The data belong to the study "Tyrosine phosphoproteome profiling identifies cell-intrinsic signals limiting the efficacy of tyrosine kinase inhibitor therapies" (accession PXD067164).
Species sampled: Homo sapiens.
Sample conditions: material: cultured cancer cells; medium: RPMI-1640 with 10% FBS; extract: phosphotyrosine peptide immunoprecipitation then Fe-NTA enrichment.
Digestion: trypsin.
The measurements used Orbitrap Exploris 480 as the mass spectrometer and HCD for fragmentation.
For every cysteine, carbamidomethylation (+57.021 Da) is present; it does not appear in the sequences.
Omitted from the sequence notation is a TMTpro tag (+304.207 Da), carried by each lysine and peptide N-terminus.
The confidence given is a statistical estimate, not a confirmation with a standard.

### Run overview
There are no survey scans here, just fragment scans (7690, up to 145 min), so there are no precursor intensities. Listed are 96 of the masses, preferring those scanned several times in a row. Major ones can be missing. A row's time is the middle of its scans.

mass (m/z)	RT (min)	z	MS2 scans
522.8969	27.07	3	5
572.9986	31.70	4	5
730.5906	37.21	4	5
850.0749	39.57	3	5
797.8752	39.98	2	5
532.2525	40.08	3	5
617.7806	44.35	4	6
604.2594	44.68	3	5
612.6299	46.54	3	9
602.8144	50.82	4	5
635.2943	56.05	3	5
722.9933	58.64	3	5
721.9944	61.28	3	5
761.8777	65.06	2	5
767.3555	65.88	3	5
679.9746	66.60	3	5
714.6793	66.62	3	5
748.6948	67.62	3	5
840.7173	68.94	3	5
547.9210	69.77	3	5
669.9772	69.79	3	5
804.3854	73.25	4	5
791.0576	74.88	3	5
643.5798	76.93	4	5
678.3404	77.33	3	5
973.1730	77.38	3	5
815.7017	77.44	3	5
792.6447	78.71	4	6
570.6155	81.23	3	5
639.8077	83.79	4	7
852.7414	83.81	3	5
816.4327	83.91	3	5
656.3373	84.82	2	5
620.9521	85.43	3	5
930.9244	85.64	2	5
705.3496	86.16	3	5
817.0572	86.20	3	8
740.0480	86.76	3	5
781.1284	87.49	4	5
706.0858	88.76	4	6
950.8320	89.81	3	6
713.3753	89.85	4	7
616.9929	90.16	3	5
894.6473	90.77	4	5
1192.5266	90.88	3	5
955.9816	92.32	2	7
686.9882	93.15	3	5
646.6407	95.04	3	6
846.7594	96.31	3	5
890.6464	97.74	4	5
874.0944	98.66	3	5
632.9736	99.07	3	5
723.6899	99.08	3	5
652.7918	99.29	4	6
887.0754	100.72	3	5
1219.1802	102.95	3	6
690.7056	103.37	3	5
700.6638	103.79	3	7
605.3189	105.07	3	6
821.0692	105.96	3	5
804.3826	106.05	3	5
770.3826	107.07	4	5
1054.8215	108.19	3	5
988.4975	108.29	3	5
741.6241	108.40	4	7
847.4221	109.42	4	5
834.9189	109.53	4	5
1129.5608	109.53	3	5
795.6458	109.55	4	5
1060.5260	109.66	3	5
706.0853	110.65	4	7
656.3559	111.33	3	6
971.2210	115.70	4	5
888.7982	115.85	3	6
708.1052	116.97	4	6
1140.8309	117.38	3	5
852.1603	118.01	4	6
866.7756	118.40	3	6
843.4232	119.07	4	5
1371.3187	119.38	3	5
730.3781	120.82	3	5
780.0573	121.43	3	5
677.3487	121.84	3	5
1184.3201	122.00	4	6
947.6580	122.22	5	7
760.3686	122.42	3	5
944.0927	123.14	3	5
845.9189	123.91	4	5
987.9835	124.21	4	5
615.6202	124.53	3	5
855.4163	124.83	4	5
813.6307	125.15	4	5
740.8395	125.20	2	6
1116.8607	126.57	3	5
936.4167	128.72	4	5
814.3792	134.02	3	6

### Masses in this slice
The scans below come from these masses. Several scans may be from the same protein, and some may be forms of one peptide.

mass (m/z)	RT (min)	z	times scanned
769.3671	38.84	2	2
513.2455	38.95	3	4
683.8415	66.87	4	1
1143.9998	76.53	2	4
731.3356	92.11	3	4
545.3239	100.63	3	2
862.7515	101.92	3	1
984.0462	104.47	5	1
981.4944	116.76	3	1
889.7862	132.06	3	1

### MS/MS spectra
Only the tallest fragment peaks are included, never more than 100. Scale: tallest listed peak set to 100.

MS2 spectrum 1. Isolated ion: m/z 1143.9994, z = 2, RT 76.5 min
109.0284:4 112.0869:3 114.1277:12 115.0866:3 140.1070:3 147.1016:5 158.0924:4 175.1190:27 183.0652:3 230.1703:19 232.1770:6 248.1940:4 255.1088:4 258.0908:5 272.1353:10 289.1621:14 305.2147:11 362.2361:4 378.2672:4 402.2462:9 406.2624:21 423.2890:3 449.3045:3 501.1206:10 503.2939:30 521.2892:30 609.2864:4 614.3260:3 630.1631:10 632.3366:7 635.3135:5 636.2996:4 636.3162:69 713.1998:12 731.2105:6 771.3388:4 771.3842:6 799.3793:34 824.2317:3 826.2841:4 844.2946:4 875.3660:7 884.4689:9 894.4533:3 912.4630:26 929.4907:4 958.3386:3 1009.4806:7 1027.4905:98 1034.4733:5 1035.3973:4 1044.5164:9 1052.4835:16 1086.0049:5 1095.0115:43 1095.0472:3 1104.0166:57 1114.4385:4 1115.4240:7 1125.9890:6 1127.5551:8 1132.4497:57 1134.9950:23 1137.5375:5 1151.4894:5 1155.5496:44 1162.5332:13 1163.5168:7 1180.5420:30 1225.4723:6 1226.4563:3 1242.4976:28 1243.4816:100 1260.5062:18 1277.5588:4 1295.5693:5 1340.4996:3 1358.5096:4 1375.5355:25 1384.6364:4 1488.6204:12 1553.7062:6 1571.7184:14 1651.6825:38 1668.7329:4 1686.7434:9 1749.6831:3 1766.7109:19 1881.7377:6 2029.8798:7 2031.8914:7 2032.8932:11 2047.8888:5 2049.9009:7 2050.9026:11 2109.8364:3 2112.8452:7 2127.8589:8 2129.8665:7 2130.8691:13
Marked peaks:
- y(1), 175.1190
- y(2), 289.1621
- y(3), 402.2462
- y(4), 503.2939
- y(5), 632.3366
- y(6), 875.3660
- y(7), 1035.3973
- y(8), 1132.4497
- y(9), 1260.5062
- y(10), 1375.5355
- y(11), 1488.6204
- y(12), 1651.6825
- y(13), 1766.7109
- y(14), 1881.7377
- b(1), 406.2624
- b(2), 521.2892
- b(3), 636.3162
- b(4), 799.3793
- b(5), 912.4630
- b(6), 1027.4905
- b(7), 1155.5496
- y(1)-NH3, 158.0924
- y(2)-NH3, 272.1353
- y(5)-H2O, 614.3260
- y(8)-H2O, 1114.4385
- y(8)-NH3, 1115.4240
- y(9)-H2O, 1242.4976
- y(9)-NH3, 1243.4816
- y(10)-NH3, 1358.5096
- y(13)-NH3, 1749.6831
- b(5)-H2O, 894.4533
- b(6)-H2O, 1009.4806
- b(7)-H2O, 1137.5375
- a(1), 378.2672
- a(4), 771.3842
- a(5), 884.4689
- a(7), 1127.5551
- precursor-H3PO4^2+, 1095.0115
- precursor-H2O^2+, 1134.9950
- int. PC, 258.0908
- int. PCY[Phospho], 501.1206
- int. PCY[Phospho]E, 630.1631
- int. PCY[Phospho]ET, 731.2105
- int. PCY[Phospho]ETI, 844.2946
- Imm-R-NH3, 112.0869
- cleaved tag, 305.2147
Candidates:
1) TDDYLDQPCY[Phospho]ETINR | secure

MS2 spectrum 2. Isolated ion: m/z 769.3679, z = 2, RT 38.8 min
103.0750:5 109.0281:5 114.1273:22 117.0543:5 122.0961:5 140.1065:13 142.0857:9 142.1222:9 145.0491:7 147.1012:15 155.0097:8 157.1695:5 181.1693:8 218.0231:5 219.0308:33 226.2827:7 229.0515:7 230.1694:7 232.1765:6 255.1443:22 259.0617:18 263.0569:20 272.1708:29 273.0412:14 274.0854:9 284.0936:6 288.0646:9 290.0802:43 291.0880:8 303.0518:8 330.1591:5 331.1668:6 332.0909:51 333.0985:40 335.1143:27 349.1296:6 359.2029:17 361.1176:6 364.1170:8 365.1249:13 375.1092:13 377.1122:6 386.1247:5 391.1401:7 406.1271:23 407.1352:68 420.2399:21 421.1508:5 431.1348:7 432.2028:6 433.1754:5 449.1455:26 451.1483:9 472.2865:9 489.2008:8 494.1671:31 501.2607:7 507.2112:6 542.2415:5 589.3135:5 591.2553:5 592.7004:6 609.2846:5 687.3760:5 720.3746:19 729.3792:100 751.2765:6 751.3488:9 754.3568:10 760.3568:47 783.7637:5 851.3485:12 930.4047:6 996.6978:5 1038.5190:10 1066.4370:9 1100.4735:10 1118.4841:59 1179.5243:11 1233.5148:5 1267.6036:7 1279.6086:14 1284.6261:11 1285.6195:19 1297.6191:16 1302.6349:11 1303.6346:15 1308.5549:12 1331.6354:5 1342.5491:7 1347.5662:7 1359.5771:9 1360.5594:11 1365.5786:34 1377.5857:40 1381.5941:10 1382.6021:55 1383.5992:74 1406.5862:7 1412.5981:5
Marked peaks:
- y(2), 272.1708
- y(3), 359.2029
- y(4), 472.2865
- y(6), 687.3760
- y(7), 930.4047
- y(9), 1118.4841
- b(1), 420.2399
- b(4), 851.3485
- b(6), 1066.4370
- b(7), 1179.5243
- y(2)-NH3, 255.1443
- y(9)-H2O, 1100.4735
- precursor-H3PO4^2+, 720.3746
- precursor-H2O^2+, 760.3568
Candidates:
1) DSTY[Phospho]SQLSPR | secure

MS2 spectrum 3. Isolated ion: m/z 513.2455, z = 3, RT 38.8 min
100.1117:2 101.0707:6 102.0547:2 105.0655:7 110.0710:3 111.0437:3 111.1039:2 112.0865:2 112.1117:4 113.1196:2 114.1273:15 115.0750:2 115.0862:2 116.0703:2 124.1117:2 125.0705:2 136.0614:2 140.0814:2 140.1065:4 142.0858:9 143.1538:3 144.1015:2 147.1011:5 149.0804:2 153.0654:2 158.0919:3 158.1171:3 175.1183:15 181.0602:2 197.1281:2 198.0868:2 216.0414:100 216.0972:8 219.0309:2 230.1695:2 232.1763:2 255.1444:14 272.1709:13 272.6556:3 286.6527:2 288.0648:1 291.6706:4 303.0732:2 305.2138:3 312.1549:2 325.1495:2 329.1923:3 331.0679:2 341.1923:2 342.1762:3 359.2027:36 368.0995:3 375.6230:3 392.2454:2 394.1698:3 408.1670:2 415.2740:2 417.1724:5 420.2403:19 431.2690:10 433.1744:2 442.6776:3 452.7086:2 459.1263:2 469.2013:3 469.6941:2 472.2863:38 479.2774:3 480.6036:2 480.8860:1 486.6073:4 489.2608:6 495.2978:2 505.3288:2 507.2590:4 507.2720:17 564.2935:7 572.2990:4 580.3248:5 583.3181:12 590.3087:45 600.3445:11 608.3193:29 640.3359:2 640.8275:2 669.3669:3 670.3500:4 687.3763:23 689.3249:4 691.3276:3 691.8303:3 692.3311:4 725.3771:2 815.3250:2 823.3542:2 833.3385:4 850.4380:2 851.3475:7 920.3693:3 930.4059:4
Same neutral mass as scan 2, in a different charge state and at about the same time. Shared peaks include scan 2's b(1), b(4), y(2), y(3), y(4), y(6) and y(7).
Marked peaks:
- y(1), 175.1183
- y(2), 272.1709
- y(3), 359.2027
- y(4), 472.2863
- y(5), 600.3445
- y(6), 687.3763
- y(7), 930.4059
- b(1), 420.2403
- b(2), 507.2720
- b(3), 608.3193
- b(4), 851.3475
- y(1)-NH3, 158.0919
- y(2)-NH3, 255.1444
- y(3)-H2O, 341.1923
- y(3)-NH3, 342.1762
- y(5)-NH3, 583.3181
- y(5)-H2O^2+, 291.6706
- y(6)-H2O, 669.3669
- y(6)-NH3, 670.3500
- b(2)-H2O, 489.2608
- b(3)-H2O, 590.3087
- b(4)-H2O, 833.3385
- b(5)-H2O, 920.3693
- a(1), 392.2454
- a(2), 479.2774
- a(3), 580.3248
- a(4), 823.3542
- int. SQ-H2O, 198.0868
- int. SQ, 216.0972
- int. Y[Phospho]S-CO, 303.0732
- int. Y[Phospho]S, 331.0679
- int. Y[Phospho]SQ, 459.1263
- Imm-Q, 101.0707
- Imm-R-NH3, 112.0865
- Imm-Y(ph), 216.0414
- cleaved tag, 305.2138
Candidates:
1) DSTY[Phospho]SQLSPR | secure

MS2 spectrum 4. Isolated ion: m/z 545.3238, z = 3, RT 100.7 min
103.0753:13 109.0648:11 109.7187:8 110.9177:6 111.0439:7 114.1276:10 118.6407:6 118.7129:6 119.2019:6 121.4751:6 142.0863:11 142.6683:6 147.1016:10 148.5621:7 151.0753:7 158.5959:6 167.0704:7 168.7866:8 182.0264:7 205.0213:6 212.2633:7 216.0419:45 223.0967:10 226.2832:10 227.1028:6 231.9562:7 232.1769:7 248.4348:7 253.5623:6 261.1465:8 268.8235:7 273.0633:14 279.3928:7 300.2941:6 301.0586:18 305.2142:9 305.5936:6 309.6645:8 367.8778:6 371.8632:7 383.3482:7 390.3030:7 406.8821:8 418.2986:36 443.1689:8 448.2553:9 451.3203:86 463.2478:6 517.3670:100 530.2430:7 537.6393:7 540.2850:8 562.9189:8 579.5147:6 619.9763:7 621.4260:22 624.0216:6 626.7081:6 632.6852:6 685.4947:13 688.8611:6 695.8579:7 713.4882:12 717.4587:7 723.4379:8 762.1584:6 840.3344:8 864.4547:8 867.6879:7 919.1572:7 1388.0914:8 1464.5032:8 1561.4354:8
Marked peaks:
- y(1), 451.3203
- y(3), 621.4260
- y(4), 864.4547
- b(1), 418.2986
- b(2), 517.3670
- b(4), 713.4882
- a(1), 390.3030
- a(4), 685.4947
- Imm-Y(ph), 216.0419
- cleaved tag, 305.2142
Candidates:
1) LVPVGY[Phospho]GIK | secure

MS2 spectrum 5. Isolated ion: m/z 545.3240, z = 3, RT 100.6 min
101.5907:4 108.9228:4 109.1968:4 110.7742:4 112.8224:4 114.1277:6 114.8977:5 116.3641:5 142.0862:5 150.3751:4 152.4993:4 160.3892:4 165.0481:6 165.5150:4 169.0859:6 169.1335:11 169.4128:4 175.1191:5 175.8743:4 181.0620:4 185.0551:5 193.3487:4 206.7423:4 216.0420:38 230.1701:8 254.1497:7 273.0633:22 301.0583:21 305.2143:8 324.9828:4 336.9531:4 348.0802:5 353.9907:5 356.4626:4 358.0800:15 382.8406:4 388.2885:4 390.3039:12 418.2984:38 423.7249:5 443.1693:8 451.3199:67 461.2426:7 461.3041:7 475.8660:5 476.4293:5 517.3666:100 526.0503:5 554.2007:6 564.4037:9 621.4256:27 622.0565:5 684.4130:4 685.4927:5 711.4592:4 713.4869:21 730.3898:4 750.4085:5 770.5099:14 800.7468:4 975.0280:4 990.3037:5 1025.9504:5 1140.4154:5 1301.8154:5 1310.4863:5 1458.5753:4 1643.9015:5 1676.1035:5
Same precursor as scan 4 and at about the same time. Shared peaks include that scan's b(1), b(2), b(4), y(1) and y(3).
Marked peaks:
- y(1), 451.3199
- y(2), 564.4037
- y(3), 621.4256
- y(5)^2+, 461.2426
- b(1), 418.2984
- b(2), 517.3666
- b(4), 713.4869
- b(5), 770.5099
- a(1), 390.3039
- a(4), 685.4927
- int. PVG, 254.1497
- int. GY[Phospho]-CO, 273.0633
- int. GY[Phospho], 301.0583
- int. GY[Phospho]G, 358.0800
- int. PVGY[Phospho]G, 554.2007
- Imm-Y(ph), 216.0420
- cleaved tag, 305.2143
Candidates:
1) LVPVGY[Phospho]GIK | secure

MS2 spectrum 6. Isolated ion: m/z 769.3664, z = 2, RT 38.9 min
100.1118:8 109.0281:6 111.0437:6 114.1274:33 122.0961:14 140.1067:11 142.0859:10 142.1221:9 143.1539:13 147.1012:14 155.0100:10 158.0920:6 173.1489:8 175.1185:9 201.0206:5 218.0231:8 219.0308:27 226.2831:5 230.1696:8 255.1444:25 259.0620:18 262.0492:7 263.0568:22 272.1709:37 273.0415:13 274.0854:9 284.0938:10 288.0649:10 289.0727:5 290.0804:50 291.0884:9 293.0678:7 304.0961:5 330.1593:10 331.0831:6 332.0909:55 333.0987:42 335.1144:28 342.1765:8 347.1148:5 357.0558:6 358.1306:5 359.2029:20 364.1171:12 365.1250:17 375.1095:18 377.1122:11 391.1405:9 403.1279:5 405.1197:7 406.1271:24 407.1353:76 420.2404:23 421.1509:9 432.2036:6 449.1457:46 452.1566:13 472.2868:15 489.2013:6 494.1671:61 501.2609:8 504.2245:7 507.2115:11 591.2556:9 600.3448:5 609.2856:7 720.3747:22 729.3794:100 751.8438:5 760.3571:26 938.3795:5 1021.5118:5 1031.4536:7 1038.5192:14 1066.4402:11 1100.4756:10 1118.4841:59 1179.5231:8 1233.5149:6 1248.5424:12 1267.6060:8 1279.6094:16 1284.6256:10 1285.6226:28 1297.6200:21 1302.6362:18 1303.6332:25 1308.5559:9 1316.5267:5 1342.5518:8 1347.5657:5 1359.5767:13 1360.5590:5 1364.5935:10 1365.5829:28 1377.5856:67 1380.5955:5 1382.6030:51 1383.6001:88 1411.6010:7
Same precursor as scan 2 and at about the same time. Recurring here: that scan's b(1), b(6), b(7), y(2), y(3), y(4) and y(9).
Marked peaks:
- y(1), 175.1185
- y(2), 272.1709
- y(3), 359.2029
- y(4), 472.2868
- y(5), 600.3448
- y(8), 1031.4536
- y(9), 1118.4841
- b(1), 420.2404
- b(5), 938.3795
- b(6), 1066.4402
- b(7), 1179.5231
- y(1)-NH3, 158.0920
- y(2)-NH3, 255.1444
- y(3)-NH3, 342.1765
- y(9)-H2O, 1100.4756
- b(8)-H2O, 1248.5424
- precursor-H3PO4^2+, 720.3747
- precursor-H2O^2+, 760.3571
Candidates:
1) DSTY[Phospho]SQLSPR | secure

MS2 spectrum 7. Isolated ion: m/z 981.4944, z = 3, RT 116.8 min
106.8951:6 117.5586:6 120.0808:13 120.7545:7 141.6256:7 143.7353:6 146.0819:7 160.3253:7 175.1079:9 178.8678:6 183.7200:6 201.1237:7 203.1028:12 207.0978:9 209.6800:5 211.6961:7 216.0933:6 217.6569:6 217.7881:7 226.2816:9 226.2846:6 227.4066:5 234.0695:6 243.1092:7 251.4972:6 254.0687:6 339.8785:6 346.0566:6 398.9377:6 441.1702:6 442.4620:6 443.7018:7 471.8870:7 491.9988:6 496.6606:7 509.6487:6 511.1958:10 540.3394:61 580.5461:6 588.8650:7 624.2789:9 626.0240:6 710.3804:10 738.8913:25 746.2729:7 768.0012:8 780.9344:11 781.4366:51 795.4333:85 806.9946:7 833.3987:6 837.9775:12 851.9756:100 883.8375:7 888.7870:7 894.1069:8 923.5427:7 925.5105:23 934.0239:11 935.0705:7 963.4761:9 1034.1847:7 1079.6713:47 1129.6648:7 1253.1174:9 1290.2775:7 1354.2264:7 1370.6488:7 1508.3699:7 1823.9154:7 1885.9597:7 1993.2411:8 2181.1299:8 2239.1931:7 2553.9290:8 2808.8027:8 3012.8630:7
Marked peaks:
- y(2), 207.0978
- b(4), 1079.6713
- b(4)^2+, 540.3394
- b(5)^2+, 588.8650
- b(6)^2+, 710.3804
- b(7)^2+, 738.8913
- b(8)^2+, 795.4333
- b(9)^2+, 851.9756
- b(10)^2+, 925.5105
- b(16)-NH3^2+, 1253.1174
- int. TT-CO, 175.1079
- int. TT, 203.1028
- int. QN, 243.1092
- int. PY[Phospho]GI, 511.1958
- int. PY[Phospho]GII, 624.2789
- Imm-F, 120.0808
Candidates:
1) IKNDPY[Phospho]GIIFQNGEEDLTTS | probable

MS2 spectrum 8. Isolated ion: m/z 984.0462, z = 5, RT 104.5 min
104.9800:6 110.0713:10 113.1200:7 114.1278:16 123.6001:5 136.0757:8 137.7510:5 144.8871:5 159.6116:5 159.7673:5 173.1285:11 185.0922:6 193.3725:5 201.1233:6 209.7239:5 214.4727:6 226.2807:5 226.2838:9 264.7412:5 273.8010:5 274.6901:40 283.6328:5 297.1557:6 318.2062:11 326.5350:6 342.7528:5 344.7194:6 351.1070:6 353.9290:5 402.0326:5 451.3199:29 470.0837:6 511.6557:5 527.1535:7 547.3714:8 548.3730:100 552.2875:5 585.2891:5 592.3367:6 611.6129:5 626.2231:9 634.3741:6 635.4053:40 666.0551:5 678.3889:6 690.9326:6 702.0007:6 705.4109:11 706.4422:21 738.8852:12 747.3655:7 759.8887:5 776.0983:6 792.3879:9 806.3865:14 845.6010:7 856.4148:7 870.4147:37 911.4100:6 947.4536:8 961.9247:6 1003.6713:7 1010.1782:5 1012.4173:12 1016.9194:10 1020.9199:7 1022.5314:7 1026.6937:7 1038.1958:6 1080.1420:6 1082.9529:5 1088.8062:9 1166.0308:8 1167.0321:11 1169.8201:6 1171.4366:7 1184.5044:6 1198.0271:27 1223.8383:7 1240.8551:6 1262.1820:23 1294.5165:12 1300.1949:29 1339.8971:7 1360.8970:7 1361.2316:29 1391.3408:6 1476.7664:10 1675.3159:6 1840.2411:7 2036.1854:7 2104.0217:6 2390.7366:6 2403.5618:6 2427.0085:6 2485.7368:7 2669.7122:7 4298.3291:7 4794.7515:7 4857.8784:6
Marked peaks:
- y(1), 451.3199
- y(2), 548.3730
- y(2)^2+, 274.6901
- y(3), 635.4053
- y(3)^2+, 318.2062
- y(4), 706.4422
- b(3), 634.3741
- b(4), 705.4109
- b(7), 1022.5314
- b(12)^2+, 806.3865
- b(13)^2+, 870.4147
- b(15)^2+, 947.4536
- b(19)^2+, 1198.0271
- y(4)-H2O^2+, 344.7194
- Imm-H, 110.0713
- Imm-Y, 136.0757
Candidates:
1) ESLATSEM[Oxidation]SAFHQPGPCEDPSCLTHGDYY[Phospho]DNLSLASPK | uncertain
2) ESLATSEM[Oxidation]SAFHQPGPCEDPSCLTHGDY[Phospho]YDNLSLASPK | uncertain
Positional isomers that this scan does not fully resolve.

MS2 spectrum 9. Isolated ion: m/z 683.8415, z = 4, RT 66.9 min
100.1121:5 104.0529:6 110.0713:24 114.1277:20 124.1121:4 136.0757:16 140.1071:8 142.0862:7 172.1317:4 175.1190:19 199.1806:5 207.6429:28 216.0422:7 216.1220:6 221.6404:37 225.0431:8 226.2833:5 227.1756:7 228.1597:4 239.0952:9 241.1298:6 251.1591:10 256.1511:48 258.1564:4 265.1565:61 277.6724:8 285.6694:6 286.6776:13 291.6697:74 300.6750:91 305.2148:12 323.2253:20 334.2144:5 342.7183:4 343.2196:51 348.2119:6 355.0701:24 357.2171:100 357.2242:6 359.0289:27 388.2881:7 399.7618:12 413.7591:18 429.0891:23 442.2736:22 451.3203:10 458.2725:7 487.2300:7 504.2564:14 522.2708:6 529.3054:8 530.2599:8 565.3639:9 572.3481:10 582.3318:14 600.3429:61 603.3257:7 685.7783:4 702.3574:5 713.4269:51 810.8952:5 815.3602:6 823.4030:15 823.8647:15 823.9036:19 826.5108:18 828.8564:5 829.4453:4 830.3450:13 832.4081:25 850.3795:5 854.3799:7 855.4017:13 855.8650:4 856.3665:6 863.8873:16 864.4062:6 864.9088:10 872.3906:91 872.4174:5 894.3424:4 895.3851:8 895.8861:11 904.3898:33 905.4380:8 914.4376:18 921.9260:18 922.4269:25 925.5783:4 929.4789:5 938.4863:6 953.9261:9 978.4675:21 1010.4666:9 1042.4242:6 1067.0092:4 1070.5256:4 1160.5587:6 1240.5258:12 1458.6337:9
Marked peaks:
- y(1), 175.1190
- y(4), 522.2708
- y(6), 894.3424
- y(13)^2+, 855.8650
- y(14)^2+, 904.3898
- y(15)^2+, 953.9261
- y(16)^2+, 1010.4666
- y(17)^2+, 1067.0092
- b(1), 442.2736
- b(1)^2+, 221.6404
- b(2), 529.3054
- b(2)^2+, 265.1565
- b(3), 600.3429
- b(3)^2+, 300.6750
- b(4), 713.4269
- b(4)^2+, 357.2171
- b(5), 826.5108
- b(5)^2+, 413.7591
- b(6), 925.5783
- y(2)-CH4SO, 258.1564
- y(3)-CH4SO, 357.2242
- y(4)-CH4SO, 458.2725
- y(4)-H2O, 504.2564
- y(6)-CH4SO, 830.3450
- y(8)-CH4SO, 1042.4242
- y(10)-CH4SO, 1240.5258
- y(13)-CH4SO^2+, 823.8647
- y(14)-CH4SO^2+, 872.3906
- y(14)-H2O^2+, 895.3851
- y(15)-CH4SO^2+, 921.9260
- y(16)-CH4SO^2+, 978.4675
- b(2)-H2O^2+, 256.1511
- b(3)-H2O, 582.3318
- b(3)-H2O^2+, 291.6697
- b(4)-H2O^2+, 348.2119
- a(3), 572.3481
- int. II-CO, 199.1806
- int. II, 227.1756
- int. PSYRPT, 702.3574
- Imm-M, 104.0529
- Imm-H, 110.0713
- Imm-Y, 136.0757
- Imm-Y(ph), 216.0422
- cleaved tag, 305.2148
- y(13)^2+ isotope, 856.3665
- y(14)-H2O^2+ isotope, 895.8861
- y(15)-CH4SO^2+ isotope, 922.4269
Candidates:
1) HSAIIVPSYRPTPDY[Phospho]ETVM[Oxidation]R | probable

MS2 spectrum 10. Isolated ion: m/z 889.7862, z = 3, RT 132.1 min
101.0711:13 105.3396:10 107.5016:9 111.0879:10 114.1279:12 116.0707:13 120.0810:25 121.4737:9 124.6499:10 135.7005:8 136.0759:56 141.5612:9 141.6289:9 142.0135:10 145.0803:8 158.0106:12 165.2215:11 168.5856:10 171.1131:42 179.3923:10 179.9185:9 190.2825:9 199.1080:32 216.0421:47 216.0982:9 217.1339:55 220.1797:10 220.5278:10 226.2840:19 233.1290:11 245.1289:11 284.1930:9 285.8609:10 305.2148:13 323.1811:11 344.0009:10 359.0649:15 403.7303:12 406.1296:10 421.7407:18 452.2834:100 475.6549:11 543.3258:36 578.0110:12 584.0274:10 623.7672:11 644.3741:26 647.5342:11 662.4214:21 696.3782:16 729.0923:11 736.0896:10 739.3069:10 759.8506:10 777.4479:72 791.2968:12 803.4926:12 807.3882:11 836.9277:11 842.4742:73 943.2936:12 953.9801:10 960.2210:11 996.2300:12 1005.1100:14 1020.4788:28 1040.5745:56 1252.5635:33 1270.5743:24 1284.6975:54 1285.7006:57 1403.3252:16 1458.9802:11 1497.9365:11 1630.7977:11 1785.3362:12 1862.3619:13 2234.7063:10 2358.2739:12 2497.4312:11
Marked peaks:
- y(5), 543.3258
- y(6), 644.3741
- y(8), 842.4742
- y(8)^2+, 421.7407
- y(10), 1040.5745
- y(12), 1284.6975
- b(1), 452.2834
- b(3), 662.4214
- b(4), 777.4479
- b(5), 1020.4788
- b(7), 1270.5743
- b(7)-H2O, 1252.5635
- int. PT-CO, 171.1131
- int. PT, 199.1080
- int. PF-CO, 217.1339
- int. PF, 245.1289
- int. DY[Phospho], 359.0649
- Imm-F, 120.0810
- Imm-Y, 136.0759
- Imm-Y(ph), 216.0421
- cleaved tag, 305.2148
- y(12) isotope, 1285.7006
Candidates:
1) FPLDY[Phospho]YSIPFPTPTTPLTGR | secure

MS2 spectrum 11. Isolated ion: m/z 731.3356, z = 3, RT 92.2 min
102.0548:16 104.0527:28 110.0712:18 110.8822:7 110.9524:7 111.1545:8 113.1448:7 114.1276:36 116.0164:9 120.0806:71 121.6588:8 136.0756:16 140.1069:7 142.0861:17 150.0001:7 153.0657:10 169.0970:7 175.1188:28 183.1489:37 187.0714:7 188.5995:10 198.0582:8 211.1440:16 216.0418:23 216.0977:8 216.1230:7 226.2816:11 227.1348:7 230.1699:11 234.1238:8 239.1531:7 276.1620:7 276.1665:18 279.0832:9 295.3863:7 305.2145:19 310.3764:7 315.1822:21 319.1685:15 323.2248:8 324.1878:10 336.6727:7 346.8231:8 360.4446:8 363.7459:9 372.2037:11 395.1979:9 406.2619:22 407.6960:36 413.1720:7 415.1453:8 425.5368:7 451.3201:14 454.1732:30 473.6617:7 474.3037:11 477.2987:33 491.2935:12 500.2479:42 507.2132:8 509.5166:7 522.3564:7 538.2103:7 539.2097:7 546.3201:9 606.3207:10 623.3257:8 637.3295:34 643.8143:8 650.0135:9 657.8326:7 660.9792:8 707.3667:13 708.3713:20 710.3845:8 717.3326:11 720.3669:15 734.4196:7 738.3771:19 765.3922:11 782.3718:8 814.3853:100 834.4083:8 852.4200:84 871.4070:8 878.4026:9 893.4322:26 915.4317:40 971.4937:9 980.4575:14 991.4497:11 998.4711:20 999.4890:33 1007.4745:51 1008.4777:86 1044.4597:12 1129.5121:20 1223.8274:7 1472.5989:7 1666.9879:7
Marked peaks:
- y(1), 175.1188
- y(2), 276.1665
- y(4), 474.3037
- y(5), 717.3326
- y(6), 814.3853
- y(6)^2+, 407.6960
- y(7), 915.4317
- b(1), 406.2619
- b(2), 477.2987
- b(3), 637.3295
- b(4), 738.3771
- b(5), 852.4200
- b(6), 999.4890
- y(8)-CH4SO, 998.4711
- y(8)-H2O, 1044.4597
- y(9)-CH4SO, 1129.5121
- b(4)-H2O, 720.3669
- b(5)-H2O, 834.4083
- a(4), 710.3845
- a(6), 971.4937
- Imm-M, 104.0527
- Imm-F, 120.0806
- Imm-Y, 136.0756
- Imm-Y(ph), 216.0418
- cleaved tag, 305.2145
Candidates:
1) TACTNFMM[Oxidation]TPY[Phospho]VVTR | probable
2) TACTNFM[Oxidation]MTPY[Phospho]VVTR | outside chance
Positional isomers that this scan does not fully resolve.

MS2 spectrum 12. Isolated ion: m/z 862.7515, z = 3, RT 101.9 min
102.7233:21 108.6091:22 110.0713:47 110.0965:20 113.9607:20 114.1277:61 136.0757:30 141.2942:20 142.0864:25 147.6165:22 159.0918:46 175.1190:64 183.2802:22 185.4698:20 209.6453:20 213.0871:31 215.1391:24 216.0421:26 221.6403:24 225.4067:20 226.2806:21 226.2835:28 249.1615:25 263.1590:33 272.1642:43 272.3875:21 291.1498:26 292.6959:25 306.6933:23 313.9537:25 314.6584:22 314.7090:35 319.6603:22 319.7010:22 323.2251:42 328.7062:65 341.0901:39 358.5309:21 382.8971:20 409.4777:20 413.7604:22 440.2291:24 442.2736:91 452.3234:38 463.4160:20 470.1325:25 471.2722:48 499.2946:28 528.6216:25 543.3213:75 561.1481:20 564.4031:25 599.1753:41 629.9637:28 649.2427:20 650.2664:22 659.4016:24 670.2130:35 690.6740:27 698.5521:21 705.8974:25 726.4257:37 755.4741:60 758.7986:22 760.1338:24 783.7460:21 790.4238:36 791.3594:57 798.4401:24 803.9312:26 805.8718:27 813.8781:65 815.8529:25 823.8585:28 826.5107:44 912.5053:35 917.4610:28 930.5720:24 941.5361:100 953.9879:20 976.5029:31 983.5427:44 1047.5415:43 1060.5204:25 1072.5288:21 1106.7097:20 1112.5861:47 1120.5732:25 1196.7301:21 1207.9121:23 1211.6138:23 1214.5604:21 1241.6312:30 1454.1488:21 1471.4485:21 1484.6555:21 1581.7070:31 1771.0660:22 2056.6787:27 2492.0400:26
Marked peaks:
- y(1), 175.1190
- y(6), 790.4238
- y(7), 976.5029
- y(8), 1047.5415
- b(1), 442.2736
- b(1)^2+, 221.6403
- b(2), 543.3213
- b(2)^2+, 272.1642
- b(3)^2+, 328.7062
- b(4), 755.4741
- b(5), 826.5107
- b(5)^2+, 413.7604
- b(6), 941.5361
- b(6)^2+, 471.2722
- b(11)^2+, 805.8718
- y(6)-CH4SO, 726.4257
- y(7)-CH4SO, 912.5053
- y(8)-CH4SO, 983.5427
- y(9)-CH4SO, 1112.5861
- y(10)-CH4SO, 1241.6312
- y(11)-CH4SO, 1484.6555
- y(12)-CH4SO, 1581.7070
- b(2)-H2O^2+, 263.1590
- b(3)-H2O^2+, 319.7010
- int. PY[Phospho]E, 470.1325
- int. PY[Phospho]EE, 599.1753
- int. PY[Phospho]EEA, 670.2130
- Imm-H, 110.0713
- Imm-Y, 136.0757
- Imm-W, 159.0918
- Imm-Y(ph), 216.0421
Candidates:
1) HTLVADPY[Phospho]EEAWNQM[Oxidation]LLR | secure

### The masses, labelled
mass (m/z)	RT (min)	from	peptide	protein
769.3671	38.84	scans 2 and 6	DSTY[Phospho]SQLSPR	ELFN2
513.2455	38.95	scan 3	DSTY[Phospho]SQLSPR	ELFN2
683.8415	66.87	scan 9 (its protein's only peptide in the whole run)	HSAIIVPSYRPTPDY[Phospho]ETVM[Oxidation]R	PTPN14 (rests on one peptide)
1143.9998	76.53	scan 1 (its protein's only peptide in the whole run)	TDDYLDQPCY[Phospho]ETINR	GDI2 (rests on one peptide)
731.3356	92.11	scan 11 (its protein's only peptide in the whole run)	TACTNFMM[Oxidation]TPY[Phospho]VVTR (site uncertain)	MAPK9 (rests on one peptide)
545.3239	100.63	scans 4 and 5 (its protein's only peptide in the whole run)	LVPVGY[Phospho]GIK	EEF1B2 (rests on one peptide)
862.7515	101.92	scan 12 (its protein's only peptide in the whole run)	HTLVADPY[Phospho]EEAWNQM[Oxidation]LLR	SLC9A1 (rests on one peptide)
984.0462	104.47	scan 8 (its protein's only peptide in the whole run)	ESLATSEM[Oxidation]SAFHQPGPCEDPSCLTHGDYY[Phospho]DNLSLASPK (site uncertain)	LIMD1 (rests on one peptide)
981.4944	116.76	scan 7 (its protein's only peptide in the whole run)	IKNDPY[Phospho]GIIFQNGEEDLTTS	RIN2 (rests on one peptide)
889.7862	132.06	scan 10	FPLDY[Phospho]YSIPFPTPTTPLTGR	UBAP2L